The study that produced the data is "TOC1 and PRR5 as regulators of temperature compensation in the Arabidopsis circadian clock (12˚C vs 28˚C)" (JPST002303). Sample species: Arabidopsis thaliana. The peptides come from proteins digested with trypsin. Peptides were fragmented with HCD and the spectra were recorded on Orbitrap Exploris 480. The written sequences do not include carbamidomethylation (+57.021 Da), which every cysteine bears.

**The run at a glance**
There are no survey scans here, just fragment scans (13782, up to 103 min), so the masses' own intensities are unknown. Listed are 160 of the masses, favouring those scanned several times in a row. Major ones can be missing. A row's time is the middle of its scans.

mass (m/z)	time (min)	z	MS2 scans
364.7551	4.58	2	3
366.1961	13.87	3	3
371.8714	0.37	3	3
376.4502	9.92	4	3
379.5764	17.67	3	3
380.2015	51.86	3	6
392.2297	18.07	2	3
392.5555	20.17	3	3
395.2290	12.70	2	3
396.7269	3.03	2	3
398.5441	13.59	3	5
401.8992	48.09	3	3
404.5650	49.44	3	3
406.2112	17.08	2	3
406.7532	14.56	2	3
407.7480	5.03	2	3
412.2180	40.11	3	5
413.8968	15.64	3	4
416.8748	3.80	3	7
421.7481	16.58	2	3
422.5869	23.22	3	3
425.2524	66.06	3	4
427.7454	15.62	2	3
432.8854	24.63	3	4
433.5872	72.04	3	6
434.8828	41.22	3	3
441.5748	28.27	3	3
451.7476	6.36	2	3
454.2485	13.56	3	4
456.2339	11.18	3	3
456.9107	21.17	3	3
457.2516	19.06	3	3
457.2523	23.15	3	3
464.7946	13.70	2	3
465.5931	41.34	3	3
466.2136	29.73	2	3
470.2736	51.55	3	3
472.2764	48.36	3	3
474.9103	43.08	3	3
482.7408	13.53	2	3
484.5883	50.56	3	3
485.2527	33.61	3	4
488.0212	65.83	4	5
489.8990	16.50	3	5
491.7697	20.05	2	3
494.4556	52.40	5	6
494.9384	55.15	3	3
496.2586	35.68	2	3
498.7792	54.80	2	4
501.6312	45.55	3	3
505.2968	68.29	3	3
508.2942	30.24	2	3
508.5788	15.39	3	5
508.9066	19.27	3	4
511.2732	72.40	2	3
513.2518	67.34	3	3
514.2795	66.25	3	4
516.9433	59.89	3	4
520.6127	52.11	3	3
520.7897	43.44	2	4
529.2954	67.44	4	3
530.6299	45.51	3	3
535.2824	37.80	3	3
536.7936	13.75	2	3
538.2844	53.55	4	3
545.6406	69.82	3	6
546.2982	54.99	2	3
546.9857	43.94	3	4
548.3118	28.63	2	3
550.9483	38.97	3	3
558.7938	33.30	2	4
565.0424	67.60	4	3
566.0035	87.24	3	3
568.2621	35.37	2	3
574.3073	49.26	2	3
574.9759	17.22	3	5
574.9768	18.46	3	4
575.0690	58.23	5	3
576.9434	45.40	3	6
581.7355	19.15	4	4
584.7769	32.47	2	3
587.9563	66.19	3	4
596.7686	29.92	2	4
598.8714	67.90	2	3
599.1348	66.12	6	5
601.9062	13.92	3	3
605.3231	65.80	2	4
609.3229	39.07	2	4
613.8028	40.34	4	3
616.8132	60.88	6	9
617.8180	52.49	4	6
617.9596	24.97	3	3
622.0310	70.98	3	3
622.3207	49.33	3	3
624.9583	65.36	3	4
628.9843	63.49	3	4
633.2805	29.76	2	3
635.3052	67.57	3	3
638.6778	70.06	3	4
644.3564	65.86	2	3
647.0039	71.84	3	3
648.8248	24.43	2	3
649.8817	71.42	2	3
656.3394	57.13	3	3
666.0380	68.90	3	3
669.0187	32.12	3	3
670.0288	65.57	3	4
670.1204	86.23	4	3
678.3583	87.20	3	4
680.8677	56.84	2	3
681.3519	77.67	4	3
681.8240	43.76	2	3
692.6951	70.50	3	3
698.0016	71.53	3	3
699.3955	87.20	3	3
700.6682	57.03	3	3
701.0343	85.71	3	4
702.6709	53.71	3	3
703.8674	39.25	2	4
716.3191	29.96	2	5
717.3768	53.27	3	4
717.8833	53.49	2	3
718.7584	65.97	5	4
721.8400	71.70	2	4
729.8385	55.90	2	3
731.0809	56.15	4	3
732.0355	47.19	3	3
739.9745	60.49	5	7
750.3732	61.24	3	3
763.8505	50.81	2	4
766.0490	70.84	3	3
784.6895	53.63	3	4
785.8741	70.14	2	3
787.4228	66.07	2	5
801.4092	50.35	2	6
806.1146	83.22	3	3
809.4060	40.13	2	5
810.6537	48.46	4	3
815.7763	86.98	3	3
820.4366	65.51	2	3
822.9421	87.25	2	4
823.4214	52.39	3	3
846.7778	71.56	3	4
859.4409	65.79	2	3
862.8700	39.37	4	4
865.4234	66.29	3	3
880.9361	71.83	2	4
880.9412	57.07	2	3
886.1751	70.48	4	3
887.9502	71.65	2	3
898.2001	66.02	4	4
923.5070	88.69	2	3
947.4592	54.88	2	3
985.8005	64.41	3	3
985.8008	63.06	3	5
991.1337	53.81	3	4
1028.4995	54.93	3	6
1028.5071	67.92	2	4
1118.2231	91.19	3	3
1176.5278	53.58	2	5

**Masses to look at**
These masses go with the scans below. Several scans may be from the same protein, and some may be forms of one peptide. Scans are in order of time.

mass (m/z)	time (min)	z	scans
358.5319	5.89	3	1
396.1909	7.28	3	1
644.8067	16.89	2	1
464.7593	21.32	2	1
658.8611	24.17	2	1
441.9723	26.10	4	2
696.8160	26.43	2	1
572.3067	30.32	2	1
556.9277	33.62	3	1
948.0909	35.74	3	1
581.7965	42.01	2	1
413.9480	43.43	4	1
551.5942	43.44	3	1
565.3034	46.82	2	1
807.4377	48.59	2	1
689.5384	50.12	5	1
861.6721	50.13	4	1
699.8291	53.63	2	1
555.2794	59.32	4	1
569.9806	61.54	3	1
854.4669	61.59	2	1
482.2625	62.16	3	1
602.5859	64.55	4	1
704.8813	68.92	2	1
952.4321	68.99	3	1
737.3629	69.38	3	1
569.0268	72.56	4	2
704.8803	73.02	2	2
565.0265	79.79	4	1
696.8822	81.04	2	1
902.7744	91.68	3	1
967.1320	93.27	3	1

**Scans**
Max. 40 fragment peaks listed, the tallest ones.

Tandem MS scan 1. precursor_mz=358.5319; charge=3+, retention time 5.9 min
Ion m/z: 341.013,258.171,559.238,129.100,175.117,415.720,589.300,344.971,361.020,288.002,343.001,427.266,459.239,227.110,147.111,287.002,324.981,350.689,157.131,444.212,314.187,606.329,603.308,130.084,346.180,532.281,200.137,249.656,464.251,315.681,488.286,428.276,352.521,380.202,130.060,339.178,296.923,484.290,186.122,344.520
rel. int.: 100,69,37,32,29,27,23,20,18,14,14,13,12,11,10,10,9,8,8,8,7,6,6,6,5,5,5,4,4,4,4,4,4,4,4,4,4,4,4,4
Identified fragments:
ion	m/z
y1	175.117
b2-17	227.110
y4-17^2	249.656
y4^2	258.171
y2-17	314.187
y5^2	315.681
parent-18^3	352.521
y6^2	380.202
y7^2	415.720
y3-17	427.266
b4	444.212
b5	559.238
Putative peptide: SRAEDALRR (99%)
Source protein: E3 ubiquitin-protein ligase UPL2 (UPL2, Q8H0T4)

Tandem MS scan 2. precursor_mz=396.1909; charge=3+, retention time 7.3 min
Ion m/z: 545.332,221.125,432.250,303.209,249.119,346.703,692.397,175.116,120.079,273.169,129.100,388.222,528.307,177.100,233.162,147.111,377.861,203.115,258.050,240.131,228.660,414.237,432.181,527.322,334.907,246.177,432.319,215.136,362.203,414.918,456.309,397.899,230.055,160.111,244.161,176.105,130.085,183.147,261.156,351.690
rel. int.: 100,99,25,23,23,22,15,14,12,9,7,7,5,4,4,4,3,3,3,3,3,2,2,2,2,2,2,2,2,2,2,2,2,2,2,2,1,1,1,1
Identified fragments:
ion	m/z
y1-18	129.100
y1-17	130.085
y1	147.111
y4^2	273.169
y2	303.209
y3-18	414.237
y3	432.250
y4-18	527.322
y4-17	528.307
y4	545.332
Putative peptide: MMYESLERK (98%)
Source protein: Structural maintenance of chromosomes protein 6B (SMC6B, Q9FII7)

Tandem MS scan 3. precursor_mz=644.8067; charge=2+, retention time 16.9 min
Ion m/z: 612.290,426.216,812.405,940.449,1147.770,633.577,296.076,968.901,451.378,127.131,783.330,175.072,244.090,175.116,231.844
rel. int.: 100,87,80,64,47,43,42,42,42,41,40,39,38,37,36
Identified fragments:
ion	m/z
b2	175.072
y1	175.116
b3-18	244.090
y4	426.216
y5	612.290
y7	812.405
y8	940.449
Putative peptide: SSSSQSIWGGHR (90%)
Source protein: E3 ubiquitin-protein ligase UPL2 (UPL2, Q8H0T4)

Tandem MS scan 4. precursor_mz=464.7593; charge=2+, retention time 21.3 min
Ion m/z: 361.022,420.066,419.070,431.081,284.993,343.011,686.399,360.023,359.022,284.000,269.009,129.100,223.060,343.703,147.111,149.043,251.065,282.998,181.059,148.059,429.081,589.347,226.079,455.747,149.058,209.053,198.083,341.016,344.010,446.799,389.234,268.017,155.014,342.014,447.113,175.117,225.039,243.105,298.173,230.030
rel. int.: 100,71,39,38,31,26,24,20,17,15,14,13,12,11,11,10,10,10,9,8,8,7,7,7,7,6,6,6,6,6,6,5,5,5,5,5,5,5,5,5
Identified fragments:
ion	m/z
y1-18	129.100
y1	147.111
b2-17	226.079
b2	243.105
y6^2	343.703
y3	389.234
parent-18^2	455.747
y5	589.347
y6	686.399
Putative peptide: QNPSLLEK (90%)
Source protein: E3 ubiquitin-protein ligase UPL2 (UPL2, Q8H0T4) (or a close relative)

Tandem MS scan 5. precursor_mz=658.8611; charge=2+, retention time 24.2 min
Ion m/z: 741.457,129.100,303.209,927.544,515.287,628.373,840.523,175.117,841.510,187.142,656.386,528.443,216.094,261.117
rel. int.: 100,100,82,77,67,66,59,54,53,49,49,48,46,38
Identified fragments:
ion	m/z
y1	175.117
int. SQ	216.094
y2	303.209
y4	515.287
y5	628.373
y6	741.457
y7	840.523
y8	927.544
Putative peptide: SSSQSVLLPDKR (99%)
Source protein: E3 ubiquitin-protein ligase UPL2 (UPL2, Q8H0T4)

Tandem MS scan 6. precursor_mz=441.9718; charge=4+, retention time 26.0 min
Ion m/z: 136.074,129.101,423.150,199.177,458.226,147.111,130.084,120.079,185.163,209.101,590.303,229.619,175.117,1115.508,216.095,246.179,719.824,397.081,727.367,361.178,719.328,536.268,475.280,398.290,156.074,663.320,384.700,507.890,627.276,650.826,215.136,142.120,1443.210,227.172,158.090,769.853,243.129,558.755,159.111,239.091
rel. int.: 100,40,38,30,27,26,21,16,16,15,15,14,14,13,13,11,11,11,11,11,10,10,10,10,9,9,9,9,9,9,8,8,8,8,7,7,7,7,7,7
Identified fragments:
ion	m/z
y1-18	129.101
y1-17	130.084
y1	147.111
a2	199.177
b2	227.172
y6^3	243.129
y2	246.179
y4	475.280
y5	590.303
y12^2	719.328
y12^2 iso1	719.824
y6	727.367
y13^2	769.853
y9	1115.508
Putative peptide: LLTNAHCVEHDTQVK (99%)
Source protein: Protease Do-like 2, chloroplastic (DEGP2, O82261)

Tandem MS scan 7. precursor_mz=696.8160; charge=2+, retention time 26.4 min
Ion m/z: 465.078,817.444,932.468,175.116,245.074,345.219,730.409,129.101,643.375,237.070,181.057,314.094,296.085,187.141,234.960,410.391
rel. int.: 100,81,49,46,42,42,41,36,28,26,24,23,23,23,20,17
Identified fragments:
ion	m/z
y1	175.116
int. DE	245.074
b3-18	314.094
y3	345.219
y6	643.375
y7	730.409
y8	817.444
y9	932.468
Putative peptide: ESDEDSSNALAVR (90%)
Source protein: E3 ubiquitin-protein ligase UPL2 (UPL2, Q8H0T4) (or a close relative)

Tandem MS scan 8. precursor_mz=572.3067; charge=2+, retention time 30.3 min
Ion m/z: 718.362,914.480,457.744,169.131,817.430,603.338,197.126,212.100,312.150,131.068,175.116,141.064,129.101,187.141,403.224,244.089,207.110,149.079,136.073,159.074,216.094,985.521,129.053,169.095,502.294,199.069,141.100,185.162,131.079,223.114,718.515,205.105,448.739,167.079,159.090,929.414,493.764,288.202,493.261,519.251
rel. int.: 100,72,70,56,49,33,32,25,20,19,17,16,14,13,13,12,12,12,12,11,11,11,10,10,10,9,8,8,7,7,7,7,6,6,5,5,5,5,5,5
Identified fragments:
ion	m/z
a2	131.079
b2-18	141.064
int. AP-28	141.100
b2	159.074
int. AP	169.095
int. PV-28	169.131
y1	175.116
int. PV	197.126
b3-18	212.100
int. PVD	312.150
y3	403.224
y8-18^2	448.739
y8^2	457.744
y9^2	493.261
y9^2 iso1	493.764
y4	502.294
y5	603.338
y6	718.362
y7	817.430
y8	914.480
y9	985.521
Putative peptide: ASAPVDTVVER (99%)
Source protein: E3 ubiquitin-protein ligase UPL2 (UPL2, Q8H0T4)

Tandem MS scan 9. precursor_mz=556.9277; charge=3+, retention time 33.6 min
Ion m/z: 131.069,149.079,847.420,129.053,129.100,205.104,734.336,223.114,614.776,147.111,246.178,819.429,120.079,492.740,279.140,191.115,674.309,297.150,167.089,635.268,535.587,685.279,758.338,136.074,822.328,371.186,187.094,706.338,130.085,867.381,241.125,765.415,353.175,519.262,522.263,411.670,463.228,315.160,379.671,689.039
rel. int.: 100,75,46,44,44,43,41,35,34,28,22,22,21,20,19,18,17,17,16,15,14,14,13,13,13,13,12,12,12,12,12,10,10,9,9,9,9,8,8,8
Identified fragments:
ion	m/z
Imm-F	120.079
y1-18	129.100
y1-17	130.085
Imm-Y	136.074
y1	147.111
y6-64^2	379.671
y6^2	411.670
b8^2	492.740
parent-64^3	535.587
b10^2	614.776
b5	635.268
y5	685.279
a6	706.338
b6	734.336
y6-64	758.338
a7	819.429
y6	822.328
b7	847.420
Putative peptide: AERDYVIHEDFM(+15.99)K (99%)
Source protein: 26S proteasome regulatory subunit 10B homolog A (RPT4A, Q9SEI3) (or a close relative)

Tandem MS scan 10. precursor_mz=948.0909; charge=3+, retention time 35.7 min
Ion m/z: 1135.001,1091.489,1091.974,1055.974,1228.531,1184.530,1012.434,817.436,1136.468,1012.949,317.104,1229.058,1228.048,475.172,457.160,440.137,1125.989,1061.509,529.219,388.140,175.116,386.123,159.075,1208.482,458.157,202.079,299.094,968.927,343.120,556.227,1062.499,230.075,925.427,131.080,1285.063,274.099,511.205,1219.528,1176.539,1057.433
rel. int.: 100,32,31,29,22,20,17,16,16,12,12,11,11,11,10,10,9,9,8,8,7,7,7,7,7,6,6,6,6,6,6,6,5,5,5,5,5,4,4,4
Identified fragments:
ion	m/z
a2	131.080
b2	159.075
y1	175.116
int. NS	202.079
int. DN	230.075
b3	274.099
int. SDN-18	299.094
int. SDN	317.104
b4	388.140
b5-18	457.160
b5	475.172
b6-18	556.227
y8	817.436
y17^2	925.427
y18^2	968.927
y19^2	1012.434
y20^2	1055.974
y10	1061.509
y21^2	1091.489
y22-18^2	1125.989
y22^2	1135.001
y11	1176.539
y23^2	1184.530
y24-17^2	1219.528
y24^2	1228.048
y25^2	1285.063
Putative peptide: ASDNSVSASSSTAERESDEDSSNALAVR (90%)
Source protein: E3 ubiquitin-protein ligase UPL2 (UPL2, Q8H0T4)

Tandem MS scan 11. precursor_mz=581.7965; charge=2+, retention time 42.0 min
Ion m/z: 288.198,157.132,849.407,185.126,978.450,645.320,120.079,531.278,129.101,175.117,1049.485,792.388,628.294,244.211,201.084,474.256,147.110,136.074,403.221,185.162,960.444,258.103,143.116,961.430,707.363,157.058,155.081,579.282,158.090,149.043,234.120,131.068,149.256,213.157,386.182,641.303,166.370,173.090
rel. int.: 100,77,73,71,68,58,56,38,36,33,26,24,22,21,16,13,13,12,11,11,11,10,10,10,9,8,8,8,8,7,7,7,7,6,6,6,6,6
Identified fragments:
ion	m/z
Imm-F	120.079
a2	157.132
y1-17	158.090
int. AE-28	173.090
y1	175.117
b2	185.126
int. AE	201.084
int. AEG	258.103
y2	288.198
y3	403.221
y4	474.256
y5	531.278
y6-17	628.294
y6	645.320
y7	792.388
y8	849.407
y9-18	960.444
y9-17	961.430
y9	978.450
y10	1049.485
Putative peptide: LAEGFNGADLR (99%)
Source protein: 26S proteasome regulatory subunit 10B homolog A (RPT4A, Q9SEI3)

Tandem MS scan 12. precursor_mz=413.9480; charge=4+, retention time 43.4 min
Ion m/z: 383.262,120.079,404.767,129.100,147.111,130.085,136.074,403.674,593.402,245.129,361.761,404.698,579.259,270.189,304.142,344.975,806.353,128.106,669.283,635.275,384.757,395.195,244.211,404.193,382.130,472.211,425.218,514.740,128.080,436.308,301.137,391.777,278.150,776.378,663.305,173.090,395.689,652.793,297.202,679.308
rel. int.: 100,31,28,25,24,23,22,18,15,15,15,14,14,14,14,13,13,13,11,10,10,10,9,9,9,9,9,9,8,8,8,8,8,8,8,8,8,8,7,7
Against scan 9, this peptide measures about 16.00 Da lighter. Recurring here: that scan's b5 and y1. Moved by the same mass, divided by the ion's charge: that scan's y5 to 669.283, y6^2 to 403.674.
Identified fragments:
ion	m/z
Imm-F	120.079
y1-18	129.100
y1-17	130.085
Imm-Y	136.074
y1	147.111
a2	173.090
y2	278.150
int. HED	382.130
y6^2	403.674
y3	425.218
b4	472.211
b5	635.275
y5	669.283
b11-18^2	679.308
Putative peptide: AERDYVIHEDFMK (99%)
Source protein: 26S proteasome regulatory subunit 10B homolog A (RPT4A, Q9SEI3) (or a close relative)

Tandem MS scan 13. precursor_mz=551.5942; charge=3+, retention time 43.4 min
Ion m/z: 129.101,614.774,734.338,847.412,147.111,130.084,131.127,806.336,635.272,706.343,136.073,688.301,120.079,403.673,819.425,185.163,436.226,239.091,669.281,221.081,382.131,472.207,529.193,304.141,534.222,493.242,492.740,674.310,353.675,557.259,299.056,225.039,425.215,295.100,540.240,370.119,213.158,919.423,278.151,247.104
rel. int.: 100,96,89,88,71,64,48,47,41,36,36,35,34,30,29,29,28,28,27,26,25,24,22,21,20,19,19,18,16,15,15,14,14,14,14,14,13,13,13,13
The same neutral mass as scan 12, at another charge and at about the same time. Shared peaks include scan 12's b4, b5, y1, y2, y3, y5 and y6^2.
Identified fragments:
ion	m/z
Imm-F	120.079
y1-18	129.101
y1-17	130.084
Imm-Y	136.073
y1	147.111
int. VI-28	185.163
int. VI	213.158
y2	278.151
int. HED	382.131
y6^2	403.673
y3	425.215
b4	472.207
b8^2	492.740
b8^2 iso1	493.242
int. HEDF	529.193
y4	540.240
b9^2	557.259
b10^2	614.774
b5	635.272
y5	669.281
b11^2	688.301
a6	706.343
b6	734.338
y6	806.336
a7	819.425
b7	847.412
y7	919.423
Putative peptide: AERDYVIHEDFMK (99%)
Source protein: 26S proteasome regulatory subunit 10B homolog A (RPT4A, Q9SEI3) (or a close relative)

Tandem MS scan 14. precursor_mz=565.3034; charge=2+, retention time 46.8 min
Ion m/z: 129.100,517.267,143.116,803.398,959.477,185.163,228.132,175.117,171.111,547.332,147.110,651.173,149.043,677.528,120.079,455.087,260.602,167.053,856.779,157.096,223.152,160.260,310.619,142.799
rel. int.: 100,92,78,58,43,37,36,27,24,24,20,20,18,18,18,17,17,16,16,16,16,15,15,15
Identified fragments:
ion	m/z
y1-18	129.100
a2	143.116
y1	147.110
int. GV	157.096
b2	171.111
b3	228.132
y4	517.267
y7	803.398
y9	959.477
Putative peptide: GLGVNTAPWSK (99%)
Source protein: Translation initiation factor IF-2, chloroplastic (At1g17220, Q9SHI1)

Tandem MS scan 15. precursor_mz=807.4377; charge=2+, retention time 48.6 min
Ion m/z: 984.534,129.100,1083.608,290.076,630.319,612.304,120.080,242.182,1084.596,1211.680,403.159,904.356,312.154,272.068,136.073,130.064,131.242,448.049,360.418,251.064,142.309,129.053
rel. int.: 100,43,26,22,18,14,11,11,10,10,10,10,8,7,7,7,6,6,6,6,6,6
Identified fragments:
ion	m/z
int. LK	242.182
b2-18	272.068
b2	290.076
b3	403.159
b5-18	612.304
b5	630.319
y9	984.534
y10	1083.608
Putative peptide: ECLKVPTNEGVLVR (90%)
Source protein: Protease Do-like 2, chloroplastic (DEGP2, O82261)

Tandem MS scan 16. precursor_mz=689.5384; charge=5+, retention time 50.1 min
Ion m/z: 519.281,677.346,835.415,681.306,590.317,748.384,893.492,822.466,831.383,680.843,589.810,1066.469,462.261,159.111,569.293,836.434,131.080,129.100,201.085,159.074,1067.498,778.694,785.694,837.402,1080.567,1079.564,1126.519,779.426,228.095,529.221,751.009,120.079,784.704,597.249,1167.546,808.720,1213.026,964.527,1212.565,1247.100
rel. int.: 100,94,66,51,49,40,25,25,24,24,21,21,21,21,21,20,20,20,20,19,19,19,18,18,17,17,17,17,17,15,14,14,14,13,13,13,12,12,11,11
Identified fragments:
ion	m/z
Imm-F	120.079
int. TG-28	131.080
int. TG	159.074
y4	462.261
y5	519.281
y6	590.317
b6	597.249
y7	677.346
y8	748.384
b21^3	751.009
b22^3	784.704
y9	835.415
b22-18^2	1167.546
Putative peptide: SGSEVHGFQHPLFSRPSQTGNTASVSASAGSISR (90%)
Source protein: E3 ubiquitin-protein ligase UPL2 (UPL2, Q8H0T4) (or a close relative)

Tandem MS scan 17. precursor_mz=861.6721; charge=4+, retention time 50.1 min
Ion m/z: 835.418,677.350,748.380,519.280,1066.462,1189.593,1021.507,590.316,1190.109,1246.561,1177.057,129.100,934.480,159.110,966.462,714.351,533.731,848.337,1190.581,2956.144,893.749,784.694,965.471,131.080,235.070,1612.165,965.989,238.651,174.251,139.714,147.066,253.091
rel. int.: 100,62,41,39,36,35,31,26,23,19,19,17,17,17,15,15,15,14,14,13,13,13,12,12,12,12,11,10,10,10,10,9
Same neutral mass as scan 16, in a different charge state and at about the same time. Recurring here: scan 16's b22^3, y5, y6, y7, y8 and y9.
Identified fragments:
ion	m/z
y5	519.280
b10^2	533.731
y6	590.316
y7	677.350
y8	748.380
b22^3	784.694
y9	835.418
y10	934.480
y11	1021.507
b10	1066.462
y24^2	1189.593
b24-18^2	1246.561
Putative peptide: SGSEVHGFQHPLFSRPSQTGNTASVSASAGSISR (90%)
Source protein: E3 ubiquitin-protein ligase UPL2 (UPL2, Q8H0T4) (or a close relative)

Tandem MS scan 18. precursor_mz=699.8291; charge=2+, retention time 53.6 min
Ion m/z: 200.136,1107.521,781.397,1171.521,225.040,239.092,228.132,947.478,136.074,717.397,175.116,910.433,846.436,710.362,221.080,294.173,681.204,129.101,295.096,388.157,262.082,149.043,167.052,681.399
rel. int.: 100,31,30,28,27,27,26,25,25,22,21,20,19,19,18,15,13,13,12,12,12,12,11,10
Identified fragments:
ion	m/z
y1	175.116
a2	200.136
b2	228.132
int. CT	262.082
b3	388.157
y6	710.362
y7-64	717.397
y7	781.397
y8-64	846.436
y8	910.433
y10-64	1107.521
y10	1171.521
Putative peptide: NICTEAGM(+15.99)FAIR (90%)
Source protein: 26S proteasome regulatory subunit 10B homolog A (RPT4A, Q9SEI3) (or a close relative)

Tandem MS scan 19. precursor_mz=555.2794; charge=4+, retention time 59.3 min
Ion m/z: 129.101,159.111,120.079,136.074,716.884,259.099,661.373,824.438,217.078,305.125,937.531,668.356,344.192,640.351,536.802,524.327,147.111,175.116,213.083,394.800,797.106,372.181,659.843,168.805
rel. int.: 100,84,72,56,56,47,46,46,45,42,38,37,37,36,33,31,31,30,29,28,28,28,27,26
Identified fragments:
ion	m/z
Imm-Y	136.074
y1	175.116
b3	259.099
b4	372.181
y12-17^2	659.843
y5	661.373
y12^2	668.356
y13^2	716.884
y6	824.438
Putative peptide: GSNLPDDSPGNGGLIYHVIHR (90%)
Source protein: E3 ubiquitin-protein ligase UPL2 (UPL2, Q8H0T4) (or a close relative)

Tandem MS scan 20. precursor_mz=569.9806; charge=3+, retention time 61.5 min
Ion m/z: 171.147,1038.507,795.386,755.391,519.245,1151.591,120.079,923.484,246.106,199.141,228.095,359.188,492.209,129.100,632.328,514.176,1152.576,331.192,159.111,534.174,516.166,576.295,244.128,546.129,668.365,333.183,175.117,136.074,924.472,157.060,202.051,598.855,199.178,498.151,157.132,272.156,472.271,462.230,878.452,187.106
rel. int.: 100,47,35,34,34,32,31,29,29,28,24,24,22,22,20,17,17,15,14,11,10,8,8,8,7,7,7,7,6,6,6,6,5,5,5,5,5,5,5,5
Identified fragments:
ion	m/z
Imm-Y	136.074
int. VS-28	159.111
a2	171.147
y1	175.117
int. VS	187.106
b2	199.141
int. SSA-18	228.095
int. DK	244.128
int. SSA	246.106
int. SAI	272.156
y3	333.183
int. SSAI	359.188
y4	462.230
y5	519.245
y10^2	576.295
y6	632.328
y12^2	668.365
y14^2	755.391
y7	795.386
y8	923.484
y9	1038.507
y10	1151.591
Putative peptide: VVSSAIIDKYIGESAR (99%)
Source protein: 26S proteasome regulatory subunit 10B homolog A (RPT4A, Q9SEI3) (or a close relative)

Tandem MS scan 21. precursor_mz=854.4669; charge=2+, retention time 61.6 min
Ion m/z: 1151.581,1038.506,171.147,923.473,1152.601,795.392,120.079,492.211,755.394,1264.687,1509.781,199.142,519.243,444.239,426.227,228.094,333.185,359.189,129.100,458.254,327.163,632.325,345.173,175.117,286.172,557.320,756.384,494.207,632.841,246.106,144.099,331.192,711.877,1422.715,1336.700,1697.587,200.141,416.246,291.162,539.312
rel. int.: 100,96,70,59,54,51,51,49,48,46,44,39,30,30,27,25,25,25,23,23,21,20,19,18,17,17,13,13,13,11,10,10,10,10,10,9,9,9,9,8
The same neutral mass as scan 20, at another charge and at about the same time. Shared peaks include that scan's y3, y5, y6, y7, y8, y9, y10 and y14^2.
Identified fragments:
ion	m/z
a2	171.147
y1	175.117
b2	199.142
int. SSA-18	228.094
int. SSA	246.106
b3	286.172
y3	333.185
int. VSSA	345.173
int. SSAI	359.189
a5	416.246
b5-18	426.227
b5	444.239
y5	519.243
b6-18	539.312
b6	557.320
y6	632.325
y11^2	632.841
y13^2	711.877
y14^2	755.394
y7	795.392
y8	923.473
y9	1038.506
y10	1151.581
y11	1264.687
y14	1509.781
Putative peptide: VVSSAIIDKYIGESAR (99%)
Source protein: 26S proteasome regulatory subunit 10B homolog A (RPT4A, Q9SEI3) (or a close relative)

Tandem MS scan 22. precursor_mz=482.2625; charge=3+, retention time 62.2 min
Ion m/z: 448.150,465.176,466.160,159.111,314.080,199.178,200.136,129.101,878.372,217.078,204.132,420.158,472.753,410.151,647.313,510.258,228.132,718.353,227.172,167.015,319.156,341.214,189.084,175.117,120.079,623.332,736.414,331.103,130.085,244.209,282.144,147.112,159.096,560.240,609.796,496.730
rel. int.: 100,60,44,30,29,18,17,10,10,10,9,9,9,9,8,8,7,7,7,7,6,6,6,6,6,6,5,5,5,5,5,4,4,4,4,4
Identified fragments:
ion	m/z
Imm-F	120.079
y1	175.117
a2	199.178
b2	227.172
y4	510.258
y10^2	609.796
y5	647.313
y6	718.353
y7	878.372
Putative peptide: LLLNLCAHSFTR (90%)
Source protein: E3 ubiquitin-protein ligase UPL2 (UPL2, Q8H0T4) (or a close relative)

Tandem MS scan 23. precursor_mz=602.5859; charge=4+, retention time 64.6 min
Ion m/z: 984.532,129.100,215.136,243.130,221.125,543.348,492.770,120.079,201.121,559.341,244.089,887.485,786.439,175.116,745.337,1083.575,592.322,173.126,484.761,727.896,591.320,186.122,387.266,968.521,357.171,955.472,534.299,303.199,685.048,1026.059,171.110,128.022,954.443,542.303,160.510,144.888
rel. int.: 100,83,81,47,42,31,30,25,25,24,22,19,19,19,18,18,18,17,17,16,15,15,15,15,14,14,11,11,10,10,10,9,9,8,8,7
Identified fragments:
ion	m/z
y1	175.116
a2	215.136
b2	243.130
int. EN	244.089
b3	357.171
y3	387.266
y9^2	492.770
y10^2	542.303
y5	543.348
y7	786.439
y8	887.485
y17-18^2	968.521
y9	984.532
y18^2	1026.059
Putative peptide: LENPALRECLKVPTNEGVLVR (90%)
Source protein: Protease Do-like 2, chloroplastic (DEGP2, O82261)

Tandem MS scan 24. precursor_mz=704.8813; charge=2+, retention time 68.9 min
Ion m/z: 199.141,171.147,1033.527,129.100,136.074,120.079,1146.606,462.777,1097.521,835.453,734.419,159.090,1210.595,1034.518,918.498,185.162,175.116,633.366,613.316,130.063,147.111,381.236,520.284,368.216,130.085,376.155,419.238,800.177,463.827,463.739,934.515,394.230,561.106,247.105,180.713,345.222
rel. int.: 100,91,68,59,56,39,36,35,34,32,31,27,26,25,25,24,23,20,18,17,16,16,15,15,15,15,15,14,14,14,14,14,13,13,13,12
Identified fragments:
ion	m/z
a2	171.147
y1	175.116
b2	199.141
y3	419.238
y4	520.284
y5	633.366
y6	734.419
y7	835.453
y8-64	918.498
y9	1097.521
y10-64	1146.606
y10	1210.595
Putative peptide: VVLDM(+15.99)TTLTIMR (99%)
Source protein: 26S proteasome regulatory subunit 10B homolog A (RPT4A, Q9SEI3) (or a close relative)

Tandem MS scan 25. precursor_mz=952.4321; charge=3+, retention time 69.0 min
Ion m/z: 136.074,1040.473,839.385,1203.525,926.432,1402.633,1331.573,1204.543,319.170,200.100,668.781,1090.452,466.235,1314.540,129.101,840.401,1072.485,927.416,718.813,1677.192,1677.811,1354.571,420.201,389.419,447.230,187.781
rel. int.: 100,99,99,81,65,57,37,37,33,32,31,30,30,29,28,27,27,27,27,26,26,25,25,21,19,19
Identified fragments:
ion	m/z
Imm-Y	136.074
int. AQ	200.100
y3	319.170
y7^2	420.201
y4	466.235
b14-18^2	668.781
b15-17^2	718.813
y7	839.385
y8	926.432
y9	1040.473
b12	1090.452
y10	1203.525
y11-17	1314.540
y11	1331.573
b14	1354.571
y12	1402.633
Putative peptide: SKEDGGVGSDSAYTVAQYNSPFEFSGR (90%)
Source protein: hypothetical protein (AXX17_At1g17890, A0A178W6J0)

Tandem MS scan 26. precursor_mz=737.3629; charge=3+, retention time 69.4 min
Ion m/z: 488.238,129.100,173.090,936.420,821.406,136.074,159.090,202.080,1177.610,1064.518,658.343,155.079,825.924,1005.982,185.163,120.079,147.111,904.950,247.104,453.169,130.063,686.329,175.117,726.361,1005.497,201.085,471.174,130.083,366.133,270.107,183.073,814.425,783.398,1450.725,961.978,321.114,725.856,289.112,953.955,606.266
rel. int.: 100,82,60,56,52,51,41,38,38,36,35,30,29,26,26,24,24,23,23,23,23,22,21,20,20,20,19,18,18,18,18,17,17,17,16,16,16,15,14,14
Identified fragments:
ion	m/z
Imm-Y	136.074
a2	173.090
y1	175.117
b2-18	183.073
b2	201.085
int. SN	202.080
b3-18	270.107
int. SNS	289.112
b5-18	471.174
y4	488.238
y6	658.343
b13-18^2	686.329
y12^2	725.856
y12^2 iso1	726.361
y7	821.406
y14^2	825.924
y16^2	904.950
y8	936.420
b18^2	953.955
y17^2	961.978
y18^2	1005.497
y9	1064.518
y10	1177.610
y12	1450.725
Putative peptide: EASNSASLCILKDYGIPSER (99%)
Source protein: Protease Do-like 2, chloroplastic (DEGP2, O82261)

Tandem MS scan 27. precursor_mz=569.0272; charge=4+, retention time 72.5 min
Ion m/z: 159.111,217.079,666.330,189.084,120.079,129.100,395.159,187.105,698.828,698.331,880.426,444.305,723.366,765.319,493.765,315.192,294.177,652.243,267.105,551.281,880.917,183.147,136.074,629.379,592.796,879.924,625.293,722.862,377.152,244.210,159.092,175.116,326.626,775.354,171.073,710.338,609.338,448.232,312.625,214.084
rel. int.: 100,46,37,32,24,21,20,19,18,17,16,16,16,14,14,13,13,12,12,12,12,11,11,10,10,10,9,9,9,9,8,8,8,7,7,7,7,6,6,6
Identified fragments:
ion	m/z
Imm-F	120.079
y1	175.116
b3-18^2	189.084
b2	267.105
y6^2	315.192
b5^2	326.626
b3-18	377.152
b3	395.159
y9^2	493.765
y10^2	551.281
y6	629.379
b5	652.243
y12-64^2	666.330
y12^2	698.331
y12^2 iso1	698.828
b6	765.319
Putative peptide: EHQPCIIFM(+15.99)DEIDAIGGRR (90%)
Source protein: 26S proteasome regulatory subunit 10B homolog A (RPT4A, Q9SEI3) (or a close relative)

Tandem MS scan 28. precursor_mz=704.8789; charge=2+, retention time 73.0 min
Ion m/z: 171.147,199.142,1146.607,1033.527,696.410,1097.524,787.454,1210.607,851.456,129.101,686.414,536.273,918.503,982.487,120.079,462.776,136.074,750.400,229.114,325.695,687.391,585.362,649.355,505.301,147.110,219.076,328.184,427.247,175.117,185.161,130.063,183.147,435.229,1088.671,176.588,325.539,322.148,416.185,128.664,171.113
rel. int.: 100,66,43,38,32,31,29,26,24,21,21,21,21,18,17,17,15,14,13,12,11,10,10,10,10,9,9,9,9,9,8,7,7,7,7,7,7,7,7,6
Same precursor as scan 24, but 4 min later. A modification may sit on another residue here, which would move the fragments between the two sites. Shared peaks include scan 24's b2, y1, y9 and y10.
Identified fragments:
ion	m/z
a2	171.147
y1	175.117
b2	199.142
y2	322.148
int. VLD	328.184
b4	427.247
y3	435.229
y4	536.273
y5-64	585.362
y5	649.355
y6-64	686.414
y6	750.400
y7-64	787.454
y7	851.456
y8-64	918.503
y8	982.487
y9-64	1033.527
y9	1097.524
y10-64	1146.607
y10	1210.607
Putative peptide: VVLDMTTLTIM(+15.99)R (99%)
Source protein: 26S proteasome regulatory subunit 10B homolog A (RPT4A, Q9SEI3) (or a close relative)

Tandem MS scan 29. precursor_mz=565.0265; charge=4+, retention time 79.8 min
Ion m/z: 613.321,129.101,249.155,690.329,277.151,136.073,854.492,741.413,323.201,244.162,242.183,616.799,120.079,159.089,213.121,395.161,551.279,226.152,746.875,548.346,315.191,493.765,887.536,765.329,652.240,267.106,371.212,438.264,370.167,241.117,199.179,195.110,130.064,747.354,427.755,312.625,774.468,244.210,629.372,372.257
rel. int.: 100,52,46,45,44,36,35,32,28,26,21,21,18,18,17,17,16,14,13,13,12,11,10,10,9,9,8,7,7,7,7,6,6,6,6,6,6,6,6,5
Compared with scan 27, this peptide measures about 16.00 Da lighter. Shared peaks include scan 27's b2, b3, b5, b6, y6, y6^2, y9^2 and y10^2. Moved by the same mass, divided by the ion's charge: scan 27's y12^2 to 690.329.
Identified fragments:
ion	m/z
Imm-F	120.079
b2	267.106
y6^2	315.191
y3-17	371.212
b3	395.161
y9^2	493.765
y10^2	551.279
y11^2	616.799
y6	629.372
b5	652.240
y12^2	690.329
y13^2	746.875
b6	765.329
Putative peptide: EHQPCIIFMDEIDAIGGRR (99%)
Source protein: 26S proteasome regulatory subunit 10B homolog A (RPT4A, Q9SEI3) (or a close relative)

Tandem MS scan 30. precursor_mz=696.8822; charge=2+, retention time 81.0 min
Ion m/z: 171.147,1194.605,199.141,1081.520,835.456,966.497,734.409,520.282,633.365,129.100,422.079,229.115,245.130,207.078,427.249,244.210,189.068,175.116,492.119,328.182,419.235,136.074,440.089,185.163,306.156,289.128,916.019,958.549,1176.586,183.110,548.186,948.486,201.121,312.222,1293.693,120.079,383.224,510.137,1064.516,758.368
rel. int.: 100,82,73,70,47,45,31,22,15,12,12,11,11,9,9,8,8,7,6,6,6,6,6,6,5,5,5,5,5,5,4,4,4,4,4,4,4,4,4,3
Against scan 28, this peptide measures about 15.99 Da lighter. Recurring here: scan 28's b2, b4 and y1. Shifted by that mass: that scan's y2 to 306.156, y3 to 419.235, y4 to 520.282, y5 to 633.365, y6 to 734.409.
Identified fragments:
ion	m/z
a2	171.147
y1	175.116
b2	199.141
int. LD-28	201.121
int. LD	229.115
int. IM	245.130
y2-17	289.128
y2	306.156
b3	312.222
int. VLD	328.182
y3	419.235
b4	427.249
y4	520.282
y5	633.365
y6	734.409
y7	835.456
y8-18	948.486
y8	966.497
y9	1081.520
y10-18	1176.586
y10	1194.605
Putative peptide: VVLDMTTLTIMR (99%)
Source protein: 26S proteasome regulatory subunit 10B homolog A (RPT4A, Q9SEI3) (or a close relative)

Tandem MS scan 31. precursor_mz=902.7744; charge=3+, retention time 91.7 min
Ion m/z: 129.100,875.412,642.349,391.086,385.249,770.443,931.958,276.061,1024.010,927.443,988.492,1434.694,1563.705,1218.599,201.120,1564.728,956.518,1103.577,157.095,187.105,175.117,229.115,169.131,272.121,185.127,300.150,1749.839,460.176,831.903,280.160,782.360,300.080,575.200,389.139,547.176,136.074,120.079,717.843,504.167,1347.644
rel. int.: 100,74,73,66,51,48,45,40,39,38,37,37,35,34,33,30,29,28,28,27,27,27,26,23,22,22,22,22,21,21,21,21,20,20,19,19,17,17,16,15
Identified fragments:
ion	m/z
Imm-F	120.079
a2	129.100
b2	157.095
y1	175.117
int. IA	185.127
int. SV	187.105
int. LS	201.120
int. DI	229.115
b3	272.121
int. DC	276.061
int. DIA	300.150
y3	385.249
int. DCD	391.086
int. DCDI	504.167
b5	547.176
y6	642.349
y12^2	717.843
y7	770.443
y13^2	782.360
y14^2	831.903
y15^2	875.412
y16^2	931.958
y8	956.518
y17^2	988.492
y18^2	1024.010
y9	1103.577
y10	1218.599
y11	1347.644
y12	1434.694
y13	1563.705
y15	1749.839
Putative peptide: GVDCDIALLSVESEDFWKGAEPLR (99%)
Source protein: Protease Do-like 2, chloroplastic (DEGP2, O82261)

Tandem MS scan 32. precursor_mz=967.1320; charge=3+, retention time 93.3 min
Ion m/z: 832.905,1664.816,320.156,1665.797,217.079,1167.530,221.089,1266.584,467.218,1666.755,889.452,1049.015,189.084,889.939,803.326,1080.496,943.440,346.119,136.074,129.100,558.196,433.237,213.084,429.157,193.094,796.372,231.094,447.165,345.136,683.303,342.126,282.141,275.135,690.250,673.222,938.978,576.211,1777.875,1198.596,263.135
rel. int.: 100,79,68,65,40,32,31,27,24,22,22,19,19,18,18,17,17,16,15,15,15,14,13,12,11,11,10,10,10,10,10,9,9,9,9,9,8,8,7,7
Identified fragments:
ion	m/z
Imm-Y	136.074
a2	189.084
int. GY-28	193.094
int. ET-18	213.084
b2	217.079
int. GY	221.089
int. ET	231.094
int. YV	263.135
int. GYV	320.156
int. TEN	345.136
b3	346.119
b4-18	429.157
int. IGYV	433.237
b4	447.165
y3	467.218
b5-18	558.196
b5	576.211
b6-17	673.222
b6	690.250
y6	796.372
b7	803.326
y14^2	832.905
y15^2	889.452
y16^2	938.978
y7	943.440
y18^2	1049.015
y8	1080.496
y9	1167.530
y10	1266.584
y14	1664.816
y15	1777.875
Putative peptide: SEETENIGYVIPTTVVSHFLTDYER (90%)
Source protein: Protease Do-like 2, chloroplastic (DEGP2, O82261)

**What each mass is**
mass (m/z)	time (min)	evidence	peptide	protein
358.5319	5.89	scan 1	SRAEDALRR	UPL2
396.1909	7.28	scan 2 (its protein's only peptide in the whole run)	MMYESLERK	SMC6B (rests on one peptide)
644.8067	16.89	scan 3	SSSSQSIWGGHR	UPL2
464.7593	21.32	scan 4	QNPSLLEK	UPL2 (or a close relative)
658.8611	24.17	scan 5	SSSQSVLLPDKR	UPL2
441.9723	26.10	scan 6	LLTNAHCVEHDTQVK	DEGP2
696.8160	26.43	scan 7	ESDEDSSNALAVR	UPL2 (or a close relative)
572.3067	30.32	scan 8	ASAPVDTVVER	UPL2
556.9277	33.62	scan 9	AERDYVIHEDFM(+15.99)K	RPT4A (or a close relative)
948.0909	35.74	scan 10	ASDNSVSASSSTAERESDEDSSNALAVR	UPL2
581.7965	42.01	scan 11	LAEGFNGADLR	RPT4A
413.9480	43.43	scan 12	AERDYVIHEDFMK	RPT4A (or a close relative)
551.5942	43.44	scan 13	AERDYVIHEDFMK	RPT4A (or a close relative)
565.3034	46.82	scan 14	GLGVNTAPWSK	At1g17220
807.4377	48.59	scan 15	ECLKVPTNEGVLVR	DEGP2
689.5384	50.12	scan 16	SGSEVHGFQHPLFSRPSQTGNTASVSASAGSISR	UPL2 (or a close relative)
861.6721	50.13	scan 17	SGSEVHGFQHPLFSRPSQTGNTASVSASAGSISR	UPL2 (or a close relative)
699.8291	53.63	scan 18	NICTEAGM(+15.99)FAIR	RPT4A (or a close relative)
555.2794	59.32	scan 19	GSNLPDDSPGNGGLIYHVIHR	UPL2 (or a close relative)
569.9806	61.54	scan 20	VVSSAIIDKYIGESAR	RPT4A (or a close relative)
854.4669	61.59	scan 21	VVSSAIIDKYIGESAR	RPT4A (or a close relative)
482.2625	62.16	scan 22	LLLNLCAHSFTR	UPL2 (or a close relative)
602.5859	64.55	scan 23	LENPALRECLKVPTNEGVLVR	DEGP2
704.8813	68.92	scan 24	VVLDM(+15.99)TTLTIMR	RPT4A (or a close relative)
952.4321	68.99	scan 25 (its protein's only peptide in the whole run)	SKEDGGVGSDSAYTVAQYNSPFEFSGR	hypothetical protein (A0A178W6J0) (rests on one peptide)
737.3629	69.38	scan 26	EASNSASLCILKDYGIPSER	DEGP2
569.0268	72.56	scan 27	EHQPCIIFM(+15.99)DEIDAIGGRR	RPT4A (or a close relative)
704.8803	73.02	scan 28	VVLDMTTLTIM(+15.99)R	RPT4A (or a close relative)
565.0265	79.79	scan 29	EHQPCIIFMDEIDAIGGRR	RPT4A (or a close relative)
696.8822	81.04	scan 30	VVLDMTTLTIMR	RPT4A (or a close relative)
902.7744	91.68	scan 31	GVDCDIALLSVESEDFWKGAEPLR	DEGP2
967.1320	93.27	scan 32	SEETENIGYVIPTTVVSHFLTDYER	DEGP2

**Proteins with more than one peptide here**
- Scans 1, 3, 4, 5, 7, 8, 10, 16, 17, 19 and 22: 10 peptides of E3 ubiquitin-protein ligase UPL2 (UPL2, Q8H0T4). These scans cover residues 892-919, 928-939, 1288-1296, 1837-1857, 1915-1926, 2283-2316, 2408-2418, 2799-2810 and 3252-3259 of its 3658 residues. 5 of the peptides could also come from a close relative.
- Scans 6, 15, 23, 26, 31 and 32: 6 peptides of Protease Do-like 2, chloroplastic (DEGP2, O82261). These scans cover residues 154-168, 186-209, 289-313, 330-350 and 548-567 of its 607 residues.
- Scans 9, 11, 12, 13, 18, 20, 21, 24, 27, 28, 29 and 30: 6 peptides of 26S proteasome regulatory subunit 10B homolog A (RPT4A, Q9SEI3). These scans cover residues 104-115, 204-219, 230-248 and 340-375 of its 399 residues. 5 of the peptides could also come from a close relative.